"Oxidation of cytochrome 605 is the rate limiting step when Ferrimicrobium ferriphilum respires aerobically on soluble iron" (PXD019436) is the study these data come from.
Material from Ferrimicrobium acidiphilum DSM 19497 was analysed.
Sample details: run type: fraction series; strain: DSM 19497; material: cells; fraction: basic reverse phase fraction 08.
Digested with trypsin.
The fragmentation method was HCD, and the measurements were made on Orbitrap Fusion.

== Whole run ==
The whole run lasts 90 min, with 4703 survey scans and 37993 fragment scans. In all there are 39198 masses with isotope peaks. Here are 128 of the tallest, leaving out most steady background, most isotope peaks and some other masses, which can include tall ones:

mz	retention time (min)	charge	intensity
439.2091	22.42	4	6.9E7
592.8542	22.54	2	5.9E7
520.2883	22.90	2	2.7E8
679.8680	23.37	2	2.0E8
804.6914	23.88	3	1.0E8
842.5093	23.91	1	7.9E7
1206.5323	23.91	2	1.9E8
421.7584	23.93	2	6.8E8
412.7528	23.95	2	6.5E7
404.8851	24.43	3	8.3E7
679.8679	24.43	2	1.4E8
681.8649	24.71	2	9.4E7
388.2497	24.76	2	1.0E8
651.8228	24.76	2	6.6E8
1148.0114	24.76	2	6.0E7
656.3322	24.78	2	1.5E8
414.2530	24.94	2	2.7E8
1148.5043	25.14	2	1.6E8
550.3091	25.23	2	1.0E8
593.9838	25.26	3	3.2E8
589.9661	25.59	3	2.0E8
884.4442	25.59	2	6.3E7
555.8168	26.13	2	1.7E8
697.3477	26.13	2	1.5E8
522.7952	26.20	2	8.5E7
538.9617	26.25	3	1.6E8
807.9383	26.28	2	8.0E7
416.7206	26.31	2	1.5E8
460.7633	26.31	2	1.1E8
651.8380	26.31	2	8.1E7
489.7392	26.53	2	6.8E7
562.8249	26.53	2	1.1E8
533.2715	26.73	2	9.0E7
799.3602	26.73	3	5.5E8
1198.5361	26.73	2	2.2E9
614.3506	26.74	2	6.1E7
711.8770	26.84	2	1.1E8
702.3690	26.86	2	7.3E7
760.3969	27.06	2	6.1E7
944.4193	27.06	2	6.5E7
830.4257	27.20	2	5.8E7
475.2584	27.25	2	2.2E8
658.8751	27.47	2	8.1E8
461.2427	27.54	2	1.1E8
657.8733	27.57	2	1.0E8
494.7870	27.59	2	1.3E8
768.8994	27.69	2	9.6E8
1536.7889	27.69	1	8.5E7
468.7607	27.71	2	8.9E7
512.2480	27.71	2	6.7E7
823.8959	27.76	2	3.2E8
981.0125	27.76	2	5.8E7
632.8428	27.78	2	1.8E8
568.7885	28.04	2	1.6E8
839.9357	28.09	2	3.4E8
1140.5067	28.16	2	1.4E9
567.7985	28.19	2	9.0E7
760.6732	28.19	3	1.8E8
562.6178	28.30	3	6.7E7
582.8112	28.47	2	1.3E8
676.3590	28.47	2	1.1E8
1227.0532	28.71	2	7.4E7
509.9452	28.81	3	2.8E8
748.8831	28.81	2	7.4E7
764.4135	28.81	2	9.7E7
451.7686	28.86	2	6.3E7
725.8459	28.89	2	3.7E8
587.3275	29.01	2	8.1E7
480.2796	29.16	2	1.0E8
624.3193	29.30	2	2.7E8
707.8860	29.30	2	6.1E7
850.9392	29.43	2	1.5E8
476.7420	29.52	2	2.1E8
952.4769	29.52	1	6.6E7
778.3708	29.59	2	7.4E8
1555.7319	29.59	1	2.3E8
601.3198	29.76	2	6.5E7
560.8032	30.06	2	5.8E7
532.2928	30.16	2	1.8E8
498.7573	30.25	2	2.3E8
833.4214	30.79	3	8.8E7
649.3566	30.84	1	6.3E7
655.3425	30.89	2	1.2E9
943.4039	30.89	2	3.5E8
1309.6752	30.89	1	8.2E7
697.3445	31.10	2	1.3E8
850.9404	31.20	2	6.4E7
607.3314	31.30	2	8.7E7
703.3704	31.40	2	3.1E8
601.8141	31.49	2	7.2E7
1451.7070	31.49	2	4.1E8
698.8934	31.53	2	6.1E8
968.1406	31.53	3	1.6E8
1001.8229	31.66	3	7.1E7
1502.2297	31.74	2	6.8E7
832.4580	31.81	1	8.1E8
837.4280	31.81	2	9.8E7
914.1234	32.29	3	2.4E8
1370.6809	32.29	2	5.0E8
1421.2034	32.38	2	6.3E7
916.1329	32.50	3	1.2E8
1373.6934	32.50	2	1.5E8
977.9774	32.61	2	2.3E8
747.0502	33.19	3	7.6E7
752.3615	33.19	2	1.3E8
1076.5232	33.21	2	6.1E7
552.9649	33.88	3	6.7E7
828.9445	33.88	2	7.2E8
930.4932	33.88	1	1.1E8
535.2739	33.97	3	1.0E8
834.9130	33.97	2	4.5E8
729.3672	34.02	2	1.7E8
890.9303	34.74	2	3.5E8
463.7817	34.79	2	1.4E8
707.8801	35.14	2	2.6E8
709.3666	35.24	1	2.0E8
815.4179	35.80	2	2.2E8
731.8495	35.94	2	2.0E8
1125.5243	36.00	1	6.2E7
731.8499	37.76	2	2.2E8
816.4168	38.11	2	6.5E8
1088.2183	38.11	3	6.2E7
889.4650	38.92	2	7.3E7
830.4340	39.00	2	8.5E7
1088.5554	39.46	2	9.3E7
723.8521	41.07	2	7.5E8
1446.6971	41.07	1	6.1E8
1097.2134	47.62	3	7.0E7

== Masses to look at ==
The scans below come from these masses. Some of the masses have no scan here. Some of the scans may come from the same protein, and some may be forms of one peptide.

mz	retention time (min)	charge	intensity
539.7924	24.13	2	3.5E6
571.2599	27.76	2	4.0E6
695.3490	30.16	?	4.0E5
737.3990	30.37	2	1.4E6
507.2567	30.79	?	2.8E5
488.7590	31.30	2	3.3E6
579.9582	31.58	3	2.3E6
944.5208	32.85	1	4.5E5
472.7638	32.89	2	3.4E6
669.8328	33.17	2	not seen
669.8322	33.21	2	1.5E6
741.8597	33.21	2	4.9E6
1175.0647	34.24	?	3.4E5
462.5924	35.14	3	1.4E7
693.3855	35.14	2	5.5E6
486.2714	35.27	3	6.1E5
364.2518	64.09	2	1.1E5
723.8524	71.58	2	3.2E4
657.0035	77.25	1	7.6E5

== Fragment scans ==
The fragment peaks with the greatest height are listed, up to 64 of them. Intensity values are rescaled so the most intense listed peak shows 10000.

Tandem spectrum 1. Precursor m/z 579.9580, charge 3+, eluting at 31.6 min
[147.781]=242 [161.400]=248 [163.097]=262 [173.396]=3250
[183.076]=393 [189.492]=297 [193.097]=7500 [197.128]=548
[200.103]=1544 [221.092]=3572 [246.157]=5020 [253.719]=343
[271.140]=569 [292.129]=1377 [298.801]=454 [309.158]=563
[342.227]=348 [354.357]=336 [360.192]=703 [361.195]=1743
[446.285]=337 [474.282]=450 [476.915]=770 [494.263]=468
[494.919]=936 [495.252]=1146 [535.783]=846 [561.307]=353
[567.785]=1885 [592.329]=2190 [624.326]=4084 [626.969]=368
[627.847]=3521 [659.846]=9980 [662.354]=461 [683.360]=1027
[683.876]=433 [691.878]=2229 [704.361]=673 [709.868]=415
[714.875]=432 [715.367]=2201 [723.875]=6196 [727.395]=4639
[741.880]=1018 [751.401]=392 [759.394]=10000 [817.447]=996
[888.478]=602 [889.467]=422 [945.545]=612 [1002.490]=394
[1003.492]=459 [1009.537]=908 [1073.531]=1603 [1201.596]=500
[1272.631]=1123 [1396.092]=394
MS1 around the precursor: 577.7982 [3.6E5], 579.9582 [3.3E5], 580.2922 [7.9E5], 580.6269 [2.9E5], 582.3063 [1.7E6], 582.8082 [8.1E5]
Candidates, best first:
1. GYAQAIM[Oxidation]IELDRDAR | secure, 99%
Fragment annotation: 193.097 -> a2; 200.103 -> internal AQ; 221.092 -> b2; 246.157 -> y2; 271.140 -> internal AQA; 292.129 -> b3; 494.263 -> y8(2+); 535.783 -> y9-CH4SO(2+); 567.785 -> y9(2+); 592.329 -> y10-CH4SO(2+); 624.326 -> y10(2+); 627.847 -> y11-CH4SO(2+); 659.846 -> y11(2+); 691.878 -> y12-CH4SO(2+); 714.875 -> y12-H2O(2+); 715.367 -> y12-NH3(2+); 723.875 -> y12(2+); 727.395 -> y13-CH4SO(2+); 759.394 -> y13(2+)

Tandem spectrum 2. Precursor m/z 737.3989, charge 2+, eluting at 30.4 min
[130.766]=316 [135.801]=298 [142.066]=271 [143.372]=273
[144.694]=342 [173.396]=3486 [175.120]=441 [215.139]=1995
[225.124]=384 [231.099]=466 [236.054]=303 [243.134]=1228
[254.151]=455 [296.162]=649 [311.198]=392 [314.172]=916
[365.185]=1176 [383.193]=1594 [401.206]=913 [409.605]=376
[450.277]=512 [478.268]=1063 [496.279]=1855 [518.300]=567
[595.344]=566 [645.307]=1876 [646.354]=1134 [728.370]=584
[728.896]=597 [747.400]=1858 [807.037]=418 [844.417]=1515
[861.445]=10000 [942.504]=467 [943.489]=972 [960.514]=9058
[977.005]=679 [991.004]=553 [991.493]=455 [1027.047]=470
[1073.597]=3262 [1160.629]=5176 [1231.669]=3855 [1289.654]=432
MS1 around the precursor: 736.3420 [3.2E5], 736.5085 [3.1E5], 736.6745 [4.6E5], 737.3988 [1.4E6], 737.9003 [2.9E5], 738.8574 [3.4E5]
Candidates, best first:
1. ELASLVNTQTIQ[Deamidated]R | probable, 90%
Fragment annotation: 175.120 -> y1; 215.139 -> a2; 225.124 -> b2-H2O; 243.134 -> b2; 296.162 -> b3-H2O; 314.172 -> b3; 383.193 -> b4-H2O; 401.206 -> b4; 496.279 -> b5-H2O; 518.300 -> y4; 595.344 -> b6-H2O; 646.354 -> y5; 747.400 -> y6; 844.417 -> y7-NH3; 861.445 -> y7; 942.504 -> y8-H2O; 943.489 -> y8-NH3; 960.514 -> y8; 1073.597 -> y9; 1160.629 -> y10; 1231.669 -> y11

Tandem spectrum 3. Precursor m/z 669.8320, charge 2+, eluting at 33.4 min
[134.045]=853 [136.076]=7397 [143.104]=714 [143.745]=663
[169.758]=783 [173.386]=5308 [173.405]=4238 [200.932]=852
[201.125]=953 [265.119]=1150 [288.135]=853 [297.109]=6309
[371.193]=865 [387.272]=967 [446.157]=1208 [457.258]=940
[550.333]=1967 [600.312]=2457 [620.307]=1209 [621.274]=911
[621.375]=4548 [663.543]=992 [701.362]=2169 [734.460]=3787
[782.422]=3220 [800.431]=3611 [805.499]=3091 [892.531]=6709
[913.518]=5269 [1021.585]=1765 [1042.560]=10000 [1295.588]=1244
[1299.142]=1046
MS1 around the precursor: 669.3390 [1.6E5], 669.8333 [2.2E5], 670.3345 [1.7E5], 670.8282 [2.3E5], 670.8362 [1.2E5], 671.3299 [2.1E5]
Candidates, best first:
1. TYVHVTVLEYD | secure, 99%
Fragment annotation: 134.045 -> y1; 136.076 -> Y immonium; 201.125 -> internal VT; 265.119 -> b2; 297.109 -> y2; 457.258 -> b8(2+); 600.312 -> b5; 701.362 -> b6; 782.422 -> b7-H2O; 800.431 -> b7; 913.518 -> b8; 1042.560 -> b9

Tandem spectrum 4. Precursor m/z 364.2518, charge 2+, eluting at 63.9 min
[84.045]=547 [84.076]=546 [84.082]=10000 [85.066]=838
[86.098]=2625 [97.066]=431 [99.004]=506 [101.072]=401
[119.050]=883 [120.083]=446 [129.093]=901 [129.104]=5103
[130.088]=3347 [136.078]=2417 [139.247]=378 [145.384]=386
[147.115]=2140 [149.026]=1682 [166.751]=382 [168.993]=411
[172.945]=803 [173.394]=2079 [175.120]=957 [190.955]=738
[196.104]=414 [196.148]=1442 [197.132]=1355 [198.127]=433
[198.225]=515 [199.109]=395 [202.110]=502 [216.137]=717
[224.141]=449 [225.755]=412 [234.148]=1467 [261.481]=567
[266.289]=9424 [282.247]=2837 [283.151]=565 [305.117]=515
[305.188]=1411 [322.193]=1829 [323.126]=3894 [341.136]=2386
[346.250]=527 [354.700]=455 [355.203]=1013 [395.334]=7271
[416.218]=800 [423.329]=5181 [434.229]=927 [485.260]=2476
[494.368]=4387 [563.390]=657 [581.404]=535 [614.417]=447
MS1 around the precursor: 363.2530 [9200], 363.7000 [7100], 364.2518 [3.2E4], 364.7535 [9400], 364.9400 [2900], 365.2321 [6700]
Candidates, best first: no confident match

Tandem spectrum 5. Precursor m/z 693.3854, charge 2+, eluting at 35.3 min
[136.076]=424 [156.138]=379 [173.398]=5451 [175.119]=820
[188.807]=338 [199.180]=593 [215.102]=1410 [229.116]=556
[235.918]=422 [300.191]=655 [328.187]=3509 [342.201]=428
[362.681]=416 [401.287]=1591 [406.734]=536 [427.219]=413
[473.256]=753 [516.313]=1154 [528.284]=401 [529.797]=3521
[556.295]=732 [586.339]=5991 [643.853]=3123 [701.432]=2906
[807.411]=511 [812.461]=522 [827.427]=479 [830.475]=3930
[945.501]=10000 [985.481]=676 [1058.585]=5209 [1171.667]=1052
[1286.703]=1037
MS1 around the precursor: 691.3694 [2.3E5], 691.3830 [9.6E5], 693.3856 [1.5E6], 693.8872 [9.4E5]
Candidates, best first:
1. VDILDEGKDLLR | secure, 99%
Fragment annotation: 175.119 -> y1; 215.102 -> b2; 229.116 -> internal DI; 300.191 -> a3; 328.187 -> b3; 342.201 -> internal DIL; 401.287 -> y3; 406.734 -> y7-H2O(2+); 427.219 -> b8-NH3(2+); 473.256 -> y8(2+); 516.313 -> y4; 529.797 -> y9(2+); 556.295 -> b5; 586.339 -> y10(2+); 643.853 -> y11(2+); 701.432 -> y6; 812.461 -> y7-H2O; 830.475 -> y7; 945.501 -> y8; 985.481 -> b9; 1058.585 -> y9; 1171.667 -> y10; 1286.703 -> y11

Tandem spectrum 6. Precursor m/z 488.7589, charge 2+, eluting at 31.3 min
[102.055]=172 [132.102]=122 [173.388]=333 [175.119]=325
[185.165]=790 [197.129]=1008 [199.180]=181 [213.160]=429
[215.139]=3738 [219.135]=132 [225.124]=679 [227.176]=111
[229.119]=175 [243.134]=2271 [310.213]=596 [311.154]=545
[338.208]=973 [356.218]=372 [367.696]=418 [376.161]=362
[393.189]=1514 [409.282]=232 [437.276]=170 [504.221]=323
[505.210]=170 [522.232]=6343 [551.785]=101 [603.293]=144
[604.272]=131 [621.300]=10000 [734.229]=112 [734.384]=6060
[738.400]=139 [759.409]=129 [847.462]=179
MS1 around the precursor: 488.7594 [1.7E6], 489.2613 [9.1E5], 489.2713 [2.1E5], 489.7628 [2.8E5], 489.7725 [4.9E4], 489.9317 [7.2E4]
Candidates, best first:
1. ELIVEW[Dioxidation]R | probable, 90%
Fragment annotation: 102.055 -> a1; 175.119 -> y1; 185.165 -> internal IV-CO; 199.180 -> internal LI-CO; 213.160 -> internal IV; 215.139 -> a2; 225.124 -> b2-H2O; 227.176 -> internal LI; 229.119 -> internal VE; 243.134 -> b2; 311.154 -> y4(2+); 338.208 -> b3-H2O; 356.218 -> b3; 367.696 -> y5(2+); 376.161 -> y2-NH3; 393.189 -> y2; 437.276 -> b4-H2O; 504.221 -> y3-H2O; 505.210 -> y3-NH3; 522.232 -> y3; 603.293 -> y4-H2O; 604.272 -> y4-NH3; 621.300 -> y4; 734.384 -> y5; 847.462 -> y6

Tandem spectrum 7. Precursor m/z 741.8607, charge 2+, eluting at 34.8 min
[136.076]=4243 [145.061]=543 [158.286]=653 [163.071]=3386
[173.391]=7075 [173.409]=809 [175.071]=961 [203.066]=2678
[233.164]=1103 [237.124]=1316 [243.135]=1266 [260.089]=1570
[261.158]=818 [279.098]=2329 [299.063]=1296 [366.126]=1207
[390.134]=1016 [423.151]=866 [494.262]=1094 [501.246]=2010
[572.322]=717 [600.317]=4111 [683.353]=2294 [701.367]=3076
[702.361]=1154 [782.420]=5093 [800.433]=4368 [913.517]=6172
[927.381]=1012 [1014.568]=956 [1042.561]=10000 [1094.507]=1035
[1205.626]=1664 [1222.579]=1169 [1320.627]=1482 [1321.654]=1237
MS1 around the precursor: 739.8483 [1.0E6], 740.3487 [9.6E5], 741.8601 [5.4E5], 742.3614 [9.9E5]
Relative to scan 3, this peptide measures about 144.06 Da heavier. The two peak together, so the shorter may have broken off the longer in the ion source. Shared peaks include scan 3's b5, b6, b7, b8 and b9.
Candidates, best first:
1. TYVHVTVLEYDSG | secure, 99%
Fragment annotation: 136.076 -> Y immonium; 145.061 -> y2-H2O; 163.071 -> y2; 175.071 -> internal DS-CO; 203.066 -> internal DS; 237.124 -> a2; 243.135 -> internal LE; 260.089 -> y3-H2O; 279.098 -> internal YD; 423.151 -> y4-H2O; 501.246 -> b4; 572.322 -> a5; 600.317 -> b5; 683.353 -> b6-H2O; 701.367 -> b6; 782.420 -> b7-H2O; 800.433 -> b7; 913.517 -> b8; 1014.568 -> a9; 1042.561 -> b9; 1205.626 -> b10

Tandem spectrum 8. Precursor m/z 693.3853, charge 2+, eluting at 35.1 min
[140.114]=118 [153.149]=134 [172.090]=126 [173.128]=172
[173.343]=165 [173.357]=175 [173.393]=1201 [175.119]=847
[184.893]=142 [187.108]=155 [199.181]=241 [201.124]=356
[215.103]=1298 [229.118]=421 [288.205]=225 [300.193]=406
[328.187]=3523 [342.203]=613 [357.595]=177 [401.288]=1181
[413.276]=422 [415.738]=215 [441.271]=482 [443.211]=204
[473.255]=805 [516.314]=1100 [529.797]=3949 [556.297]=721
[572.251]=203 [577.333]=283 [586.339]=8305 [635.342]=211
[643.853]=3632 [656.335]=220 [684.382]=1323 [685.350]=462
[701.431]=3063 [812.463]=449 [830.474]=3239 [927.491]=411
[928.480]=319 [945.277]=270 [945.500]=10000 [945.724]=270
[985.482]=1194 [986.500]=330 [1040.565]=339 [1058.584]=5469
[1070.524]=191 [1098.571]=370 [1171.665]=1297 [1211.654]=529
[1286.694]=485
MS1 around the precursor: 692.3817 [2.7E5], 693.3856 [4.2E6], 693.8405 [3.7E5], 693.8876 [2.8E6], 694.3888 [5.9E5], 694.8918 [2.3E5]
Same precursor as scan 5 and at about the same time. The peaks in common include scan 5's y8, y8(2+), y9, y9(2+), y10, y10(2+), y11 and y11(2+).
Candidates, best first:
1. VDILDEGKDLLR | secure, 99%
Fragment annotation: 175.119 -> y1; 187.108 -> a2; 201.124 -> internal DI-CO; 215.103 -> b2; 229.118 -> internal DI; 288.205 -> y2; 300.193 -> a3; 328.187 -> b3; 342.203 -> internal DIL; 401.288 -> y3; 413.276 -> a4; 415.738 -> y7(2+); 441.271 -> b4; 473.255 -> y8(2+); 516.314 -> y4; 529.797 -> y9(2+); 556.297 -> b5; 577.333 -> y10-H2O(2+); 586.339 -> y10(2+); 635.342 -> y11-NH3(2+); 643.853 -> y11(2+); 684.382 -> p-H2O(2+); 701.431 -> y6; 812.463 -> y7-H2O; 830.474 -> y7; 927.491 -> y8-H2O; 928.480 -> y8-NH3; 945.500 -> y8; 985.482 -> b9; 1040.565 -> y9-H2O; 1058.584 -> y9; 1098.571 -> b10; 1171.665 -> y10; 1211.654 -> b11; 1286.694 -> y11

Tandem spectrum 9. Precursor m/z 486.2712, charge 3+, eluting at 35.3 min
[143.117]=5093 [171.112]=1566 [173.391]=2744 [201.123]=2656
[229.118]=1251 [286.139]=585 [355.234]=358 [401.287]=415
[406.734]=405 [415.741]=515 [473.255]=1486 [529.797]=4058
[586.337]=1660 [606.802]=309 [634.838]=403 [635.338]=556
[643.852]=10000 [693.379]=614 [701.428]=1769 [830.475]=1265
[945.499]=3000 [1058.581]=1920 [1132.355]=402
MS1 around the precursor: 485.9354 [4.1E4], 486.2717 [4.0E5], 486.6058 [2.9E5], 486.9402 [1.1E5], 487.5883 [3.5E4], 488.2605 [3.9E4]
Relative to scan 5, the neutral mass is about 71.04 Da heavier. Recurring here: that scan's y6, y7, y8, y8(2+), y9, y9(2+), y10(2+) and y11(2+). Moved by the same mass: scan 5's b2 to 286.139 (b3 here).
Candidates, best first:
1. AVDILDEGKDLLR | secure, 99%
Fragment annotation: 143.117 -> a2; 171.112 -> b2; 201.123 -> internal DI-CO; 229.118 -> internal DI; 286.139 -> b3; 401.287 -> y3; 406.734 -> y7-H2O(2+); 415.741 -> y7(2+); 473.255 -> y8(2+); 529.797 -> y9(2+); 586.337 -> y10(2+); 634.838 -> y11-H2O(2+); 635.338 -> y11-NH3(2+); 643.852 -> y11(2+); 693.379 -> y12(2+); 701.428 -> y6; 830.475 -> y7; 945.499 -> y8; 1058.581 -> y9

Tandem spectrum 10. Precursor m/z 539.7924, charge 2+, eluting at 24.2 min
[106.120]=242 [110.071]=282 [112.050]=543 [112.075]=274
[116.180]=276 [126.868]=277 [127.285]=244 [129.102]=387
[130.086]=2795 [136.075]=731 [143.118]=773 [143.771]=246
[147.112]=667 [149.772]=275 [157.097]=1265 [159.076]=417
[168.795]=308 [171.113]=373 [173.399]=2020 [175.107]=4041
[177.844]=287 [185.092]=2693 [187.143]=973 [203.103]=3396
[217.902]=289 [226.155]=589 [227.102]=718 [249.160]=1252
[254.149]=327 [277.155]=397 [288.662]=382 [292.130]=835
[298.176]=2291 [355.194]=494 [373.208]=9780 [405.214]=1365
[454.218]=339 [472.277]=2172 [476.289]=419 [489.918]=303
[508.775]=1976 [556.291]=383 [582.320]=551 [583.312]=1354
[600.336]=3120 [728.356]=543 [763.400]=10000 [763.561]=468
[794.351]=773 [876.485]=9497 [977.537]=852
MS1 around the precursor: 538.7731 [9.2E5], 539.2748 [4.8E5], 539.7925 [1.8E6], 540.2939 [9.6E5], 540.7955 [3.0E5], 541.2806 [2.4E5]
Candidates, best first:
1. TTLYQVPEK | secure, 99%
Fragment annotation: 129.102 -> y1-H2O; 130.086 -> y1-NH3; 136.075 -> Y immonium; 147.112 -> y1; 175.107 -> a2; 185.092 -> b2-H2O; 203.103 -> b2; 227.102 -> internal PE; 249.160 -> internal LY-CO; 277.155 -> internal LY; 292.130 -> internal YQ; 298.176 -> b3-H2O; 355.194 -> y3-H2O; 373.208 -> y3; 405.214 -> internal LYQ; 472.277 -> y4; 582.320 -> y5-H2O; 583.312 -> y5-NH3; 600.336 -> y5; 763.400 -> y6; 876.485 -> y7; 977.537 -> y8

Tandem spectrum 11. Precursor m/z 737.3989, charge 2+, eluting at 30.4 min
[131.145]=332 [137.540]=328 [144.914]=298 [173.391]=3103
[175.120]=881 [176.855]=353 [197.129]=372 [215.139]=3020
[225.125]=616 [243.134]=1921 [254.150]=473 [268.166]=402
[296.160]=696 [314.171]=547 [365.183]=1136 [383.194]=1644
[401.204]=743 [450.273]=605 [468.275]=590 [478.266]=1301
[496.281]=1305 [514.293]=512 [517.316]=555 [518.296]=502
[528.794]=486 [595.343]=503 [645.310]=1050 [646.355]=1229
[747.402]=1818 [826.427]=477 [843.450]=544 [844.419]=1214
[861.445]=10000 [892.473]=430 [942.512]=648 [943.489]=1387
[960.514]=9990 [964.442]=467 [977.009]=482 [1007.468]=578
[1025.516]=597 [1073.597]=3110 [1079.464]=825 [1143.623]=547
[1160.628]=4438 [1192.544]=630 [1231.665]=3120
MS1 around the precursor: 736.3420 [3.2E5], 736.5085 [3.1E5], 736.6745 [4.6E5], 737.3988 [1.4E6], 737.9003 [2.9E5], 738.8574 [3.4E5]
Same precursor as scan 2 and at about the same time. The peaks in common include that scan's y4, y5, y6, y7, y8, y9, y10 and y11.
Candidates, best first:
1. ELASLVNTQTIQ[Deamidated]R | favoured, 70%
2. ELASLVNTQ[Deamidated]TIQR | outside chance, 25%
Fragment annotation for the first candidate: 175.120 -> y1; 215.139 -> a2; 225.125 -> b2-H2O; 243.134 -> b2; 296.160 -> b3-H2O; 314.171 -> b3; 383.194 -> b4-H2O; 401.204 -> b4; 496.281 -> b5-H2O; 514.293 -> b5; 518.296 -> y4; 528.794 -> y9-NH3(2+); 595.343 -> b6-H2O; 646.355 -> y5; 747.402 -> y6; 844.419 -> y7-NH3; 861.445 -> y7; 942.512 -> y8-H2O; 943.489 -> y8-NH3; 960.514 -> y8; 1073.597 -> y9; 1160.628 -> y10; 1231.665 -> y11

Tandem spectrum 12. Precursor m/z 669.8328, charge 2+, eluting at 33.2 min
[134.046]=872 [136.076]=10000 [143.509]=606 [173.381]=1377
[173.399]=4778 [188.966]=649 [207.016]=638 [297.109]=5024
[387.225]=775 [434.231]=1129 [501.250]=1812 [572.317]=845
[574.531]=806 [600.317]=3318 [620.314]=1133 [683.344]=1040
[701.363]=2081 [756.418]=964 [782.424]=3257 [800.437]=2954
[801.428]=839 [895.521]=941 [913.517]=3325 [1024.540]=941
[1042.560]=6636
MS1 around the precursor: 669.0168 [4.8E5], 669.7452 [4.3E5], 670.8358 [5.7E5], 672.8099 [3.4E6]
The same precursor as scan 3 and at about the same time. The peaks in common include scan 3's b5, b6, b7, b8, b9, y1 and y2.
Candidates, best first:
1. TYVHVTVLEYD | secure, 99%
Fragment annotation: 134.046 -> y1; 136.076 -> Y immonium; 297.109 -> y2; 501.250 -> b4; 572.317 -> a5; 600.317 -> b5; 701.363 -> b6; 782.424 -> b7-H2O; 800.437 -> b7; 913.517 -> b8; 1024.540 -> b9-H2O; 1042.560 -> b9

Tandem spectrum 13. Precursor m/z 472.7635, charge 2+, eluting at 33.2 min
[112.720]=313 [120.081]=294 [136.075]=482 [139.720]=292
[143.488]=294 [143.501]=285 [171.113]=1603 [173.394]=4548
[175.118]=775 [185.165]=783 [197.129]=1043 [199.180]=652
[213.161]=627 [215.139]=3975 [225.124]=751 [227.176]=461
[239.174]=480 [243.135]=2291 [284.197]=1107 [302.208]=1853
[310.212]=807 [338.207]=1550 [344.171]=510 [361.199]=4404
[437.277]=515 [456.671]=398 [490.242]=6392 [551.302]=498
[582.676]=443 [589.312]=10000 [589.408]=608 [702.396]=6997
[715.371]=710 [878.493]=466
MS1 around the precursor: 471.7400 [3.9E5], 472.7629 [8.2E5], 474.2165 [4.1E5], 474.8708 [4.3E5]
Relative to scan 6, the neutral mass is about 31.99 Da lighter. Recurring here: scan 6's b2 and y1. Shifted by that mass: that scan's y2 to 361.199, y3 to 490.242, y4 to 589.312, y5 to 702.396.
Candidates, best first:
1. ELIVEWR | secure, 99%
Fragment annotation: 175.118 -> y1; 185.165 -> internal IV-CO; 199.180 -> internal LI-CO; 213.161 -> internal IV; 215.139 -> a2; 225.124 -> b2-H2O; 227.176 -> internal LI; 243.135 -> b2; 338.207 -> b3-H2O; 344.171 -> y2-NH3; 361.199 -> y2; 437.277 -> b4-H2O; 490.242 -> y3; 589.312 -> y4; 702.396 -> y5

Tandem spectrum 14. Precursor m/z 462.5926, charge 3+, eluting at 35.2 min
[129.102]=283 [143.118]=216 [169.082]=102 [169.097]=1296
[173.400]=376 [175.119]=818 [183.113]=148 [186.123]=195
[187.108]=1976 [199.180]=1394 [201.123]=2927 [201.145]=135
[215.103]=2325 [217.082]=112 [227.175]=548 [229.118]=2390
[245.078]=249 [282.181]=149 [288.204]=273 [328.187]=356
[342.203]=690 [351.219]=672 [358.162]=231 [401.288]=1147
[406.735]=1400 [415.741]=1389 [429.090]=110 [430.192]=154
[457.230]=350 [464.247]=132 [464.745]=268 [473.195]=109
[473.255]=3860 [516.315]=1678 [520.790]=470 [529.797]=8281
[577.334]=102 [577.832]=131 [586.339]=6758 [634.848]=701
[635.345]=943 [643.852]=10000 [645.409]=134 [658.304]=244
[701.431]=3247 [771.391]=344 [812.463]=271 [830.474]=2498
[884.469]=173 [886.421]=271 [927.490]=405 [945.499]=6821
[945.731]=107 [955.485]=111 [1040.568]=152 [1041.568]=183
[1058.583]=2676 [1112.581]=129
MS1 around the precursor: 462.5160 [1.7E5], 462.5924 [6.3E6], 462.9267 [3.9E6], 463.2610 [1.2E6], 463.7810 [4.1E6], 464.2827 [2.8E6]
The same neutral mass as scan 8, in a different charge state and at about the same time. Recurring here: that scan's y7, y7(2+), y8, y8(2+), y9, y9(2+), y10(2+) and y11(2+).
Candidates, best first:
1. VDILDEGKDLLR | secure, 99%
Fragment annotation: 175.119 -> y1; 186.123 -> internal GK; 187.108 -> a2; 199.180 -> internal IL-CO; 201.123 -> internal DI-CO; 201.145 -> y3(2+); 215.103 -> b2; 217.082 -> internal DE-CO; 227.175 -> internal IL; 229.118 -> internal DI; 245.078 -> internal DE; 288.204 -> y2; 328.187 -> b3; 342.203 -> internal DIL; 351.219 -> y6(2+); 358.162 -> internal LDE; 401.288 -> y3; 406.735 -> y7-H2O(2+); 415.741 -> y7(2+); 430.192 -> internal DEGK; 457.230 -> internal DILD; 464.247 -> y8-H2O(2+); 464.745 -> y8-NH3(2+); 473.255 -> y8(2+); 516.315 -> y4; 520.790 -> y9-H2O(2+); 529.797 -> y9(2+); 577.334 -> y10-H2O(2+); 577.832 -> y10-H2O(2+) 13C; 586.339 -> y10(2+); 634.848 -> y11-H2O(2+); 635.345 -> y11-NH3(2+); 643.852 -> y11(2+); 701.431 -> y6; 812.463 -> y7-H2O; 830.474 -> y7; 927.490 -> y8-H2O; 945.499 -> y8; 1040.568 -> y9-H2O; 1041.568 -> y9-NH3; 1058.583 -> y9

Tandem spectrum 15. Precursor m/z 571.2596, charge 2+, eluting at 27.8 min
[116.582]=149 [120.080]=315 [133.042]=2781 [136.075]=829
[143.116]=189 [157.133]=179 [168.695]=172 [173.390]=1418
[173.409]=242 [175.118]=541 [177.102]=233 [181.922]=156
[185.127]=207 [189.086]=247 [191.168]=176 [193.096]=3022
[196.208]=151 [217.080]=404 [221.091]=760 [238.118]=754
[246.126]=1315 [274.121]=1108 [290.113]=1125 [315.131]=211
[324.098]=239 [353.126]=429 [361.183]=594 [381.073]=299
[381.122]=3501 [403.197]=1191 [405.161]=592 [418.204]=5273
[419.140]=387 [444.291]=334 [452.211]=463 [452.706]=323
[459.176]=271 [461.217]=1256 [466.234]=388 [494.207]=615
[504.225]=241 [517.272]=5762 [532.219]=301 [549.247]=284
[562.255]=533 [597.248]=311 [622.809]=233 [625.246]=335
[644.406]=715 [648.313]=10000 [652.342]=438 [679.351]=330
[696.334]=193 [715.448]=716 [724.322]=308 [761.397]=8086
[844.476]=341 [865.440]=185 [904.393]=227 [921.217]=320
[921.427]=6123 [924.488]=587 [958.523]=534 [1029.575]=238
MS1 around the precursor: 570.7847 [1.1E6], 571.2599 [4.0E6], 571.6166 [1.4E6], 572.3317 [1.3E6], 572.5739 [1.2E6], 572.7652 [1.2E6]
Candidates, best first:
1. GYC[Carbamidomethyl]LMVGGER | secure, 99%
Fragment annotation: 133.042 -> C(cam) immonium; 136.075 -> Y immonium; 175.118 -> y1; 193.096 -> a2; 221.091 -> b2; 246.126 -> internal C[Carbamidomethyl]L-CO; 274.121 -> internal C[Carbamidomethyl]L; 324.098 -> internal YC[Carbamidomethyl]; 353.126 -> a3; 361.183 -> y3; 381.122 -> b3; 405.161 -> internal C[Carbamidomethyl]LM; 418.204 -> y4; 452.211 -> y8-H2O(2+); 452.706 -> y8-NH3(2+); 461.217 -> y8(2+); 494.207 -> b4; 517.272 -> y5; 562.255 -> p-H2O(2+); 597.248 -> a5; 625.246 -> b5; 648.313 -> y6; 761.397 -> y7; 904.393 -> y8-NH3; 921.427 -> y8

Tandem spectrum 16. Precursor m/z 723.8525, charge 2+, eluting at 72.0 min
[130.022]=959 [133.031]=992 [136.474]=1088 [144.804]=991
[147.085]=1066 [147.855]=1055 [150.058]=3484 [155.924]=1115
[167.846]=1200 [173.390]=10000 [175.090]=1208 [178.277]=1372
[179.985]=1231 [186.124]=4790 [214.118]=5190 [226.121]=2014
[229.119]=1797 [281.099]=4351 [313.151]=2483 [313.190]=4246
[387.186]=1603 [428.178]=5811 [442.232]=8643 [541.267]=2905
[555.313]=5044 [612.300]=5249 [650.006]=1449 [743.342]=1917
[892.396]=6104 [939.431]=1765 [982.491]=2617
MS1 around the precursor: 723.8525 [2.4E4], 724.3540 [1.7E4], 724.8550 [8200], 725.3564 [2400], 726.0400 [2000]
Candidates, best first: none found

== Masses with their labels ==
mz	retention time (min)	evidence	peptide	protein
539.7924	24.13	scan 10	TTLYQVPEK	Uncharacterized protein (A0A0D8FU75)
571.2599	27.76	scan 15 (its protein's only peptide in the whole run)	GYC[Carbamidomethyl]LMVGGER	gndA (rests on one peptide)
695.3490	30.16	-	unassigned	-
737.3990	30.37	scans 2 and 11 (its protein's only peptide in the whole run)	ELASLVNTQTIQ[Deamidated]R	purC1 (rests on one peptide)
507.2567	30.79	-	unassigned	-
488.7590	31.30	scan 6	ELIVEW[Dioxidation]R	atpD2
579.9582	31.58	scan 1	GYAQAIM[Oxidation]IELDRDAR	atpD2
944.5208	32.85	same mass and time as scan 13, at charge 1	ELIVEWR	atpD2
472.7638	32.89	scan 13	ELIVEWR	atpD2
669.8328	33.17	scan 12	TYVHVTVLEYD	Uncharacterized protein (A0A0D8FU75)
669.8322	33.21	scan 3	TYVHVTVLEYD	Uncharacterized protein (A0A0D8FU75)
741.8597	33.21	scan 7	TYVHVTVLEYDSG	Uncharacterized protein (A0A0D8FU75)
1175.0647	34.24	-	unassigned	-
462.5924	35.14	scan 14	VDILDEGKDLLR	gloB1
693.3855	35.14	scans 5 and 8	VDILDEGKDLLR	gloB1
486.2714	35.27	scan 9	AVDILDEGKDLLR	gloB1
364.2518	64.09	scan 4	unassigned	-
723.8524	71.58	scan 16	unassigned	-
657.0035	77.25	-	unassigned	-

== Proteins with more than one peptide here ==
- Scans 1, 6 and 13: 2 peptides of ATP synthase subunit delta (atpD2, A0A0D8FWA4). These scans cover residues 119-133 and 246-252 of its 288 residues.
- Scans 3, 7, 10 and 12: 3 peptides of Uncharacterized protein (FEAC_24950, A0A0D8FU75). These scans cover residues 81-102 of its 226 residues.
- Scans 5, 8, 9 and 14: 2 peptides of Hydroxyacylglutathione hydrolase (gloB1, A0A0D8FVL8). These scans cover residues 228-240 of its 311 residues.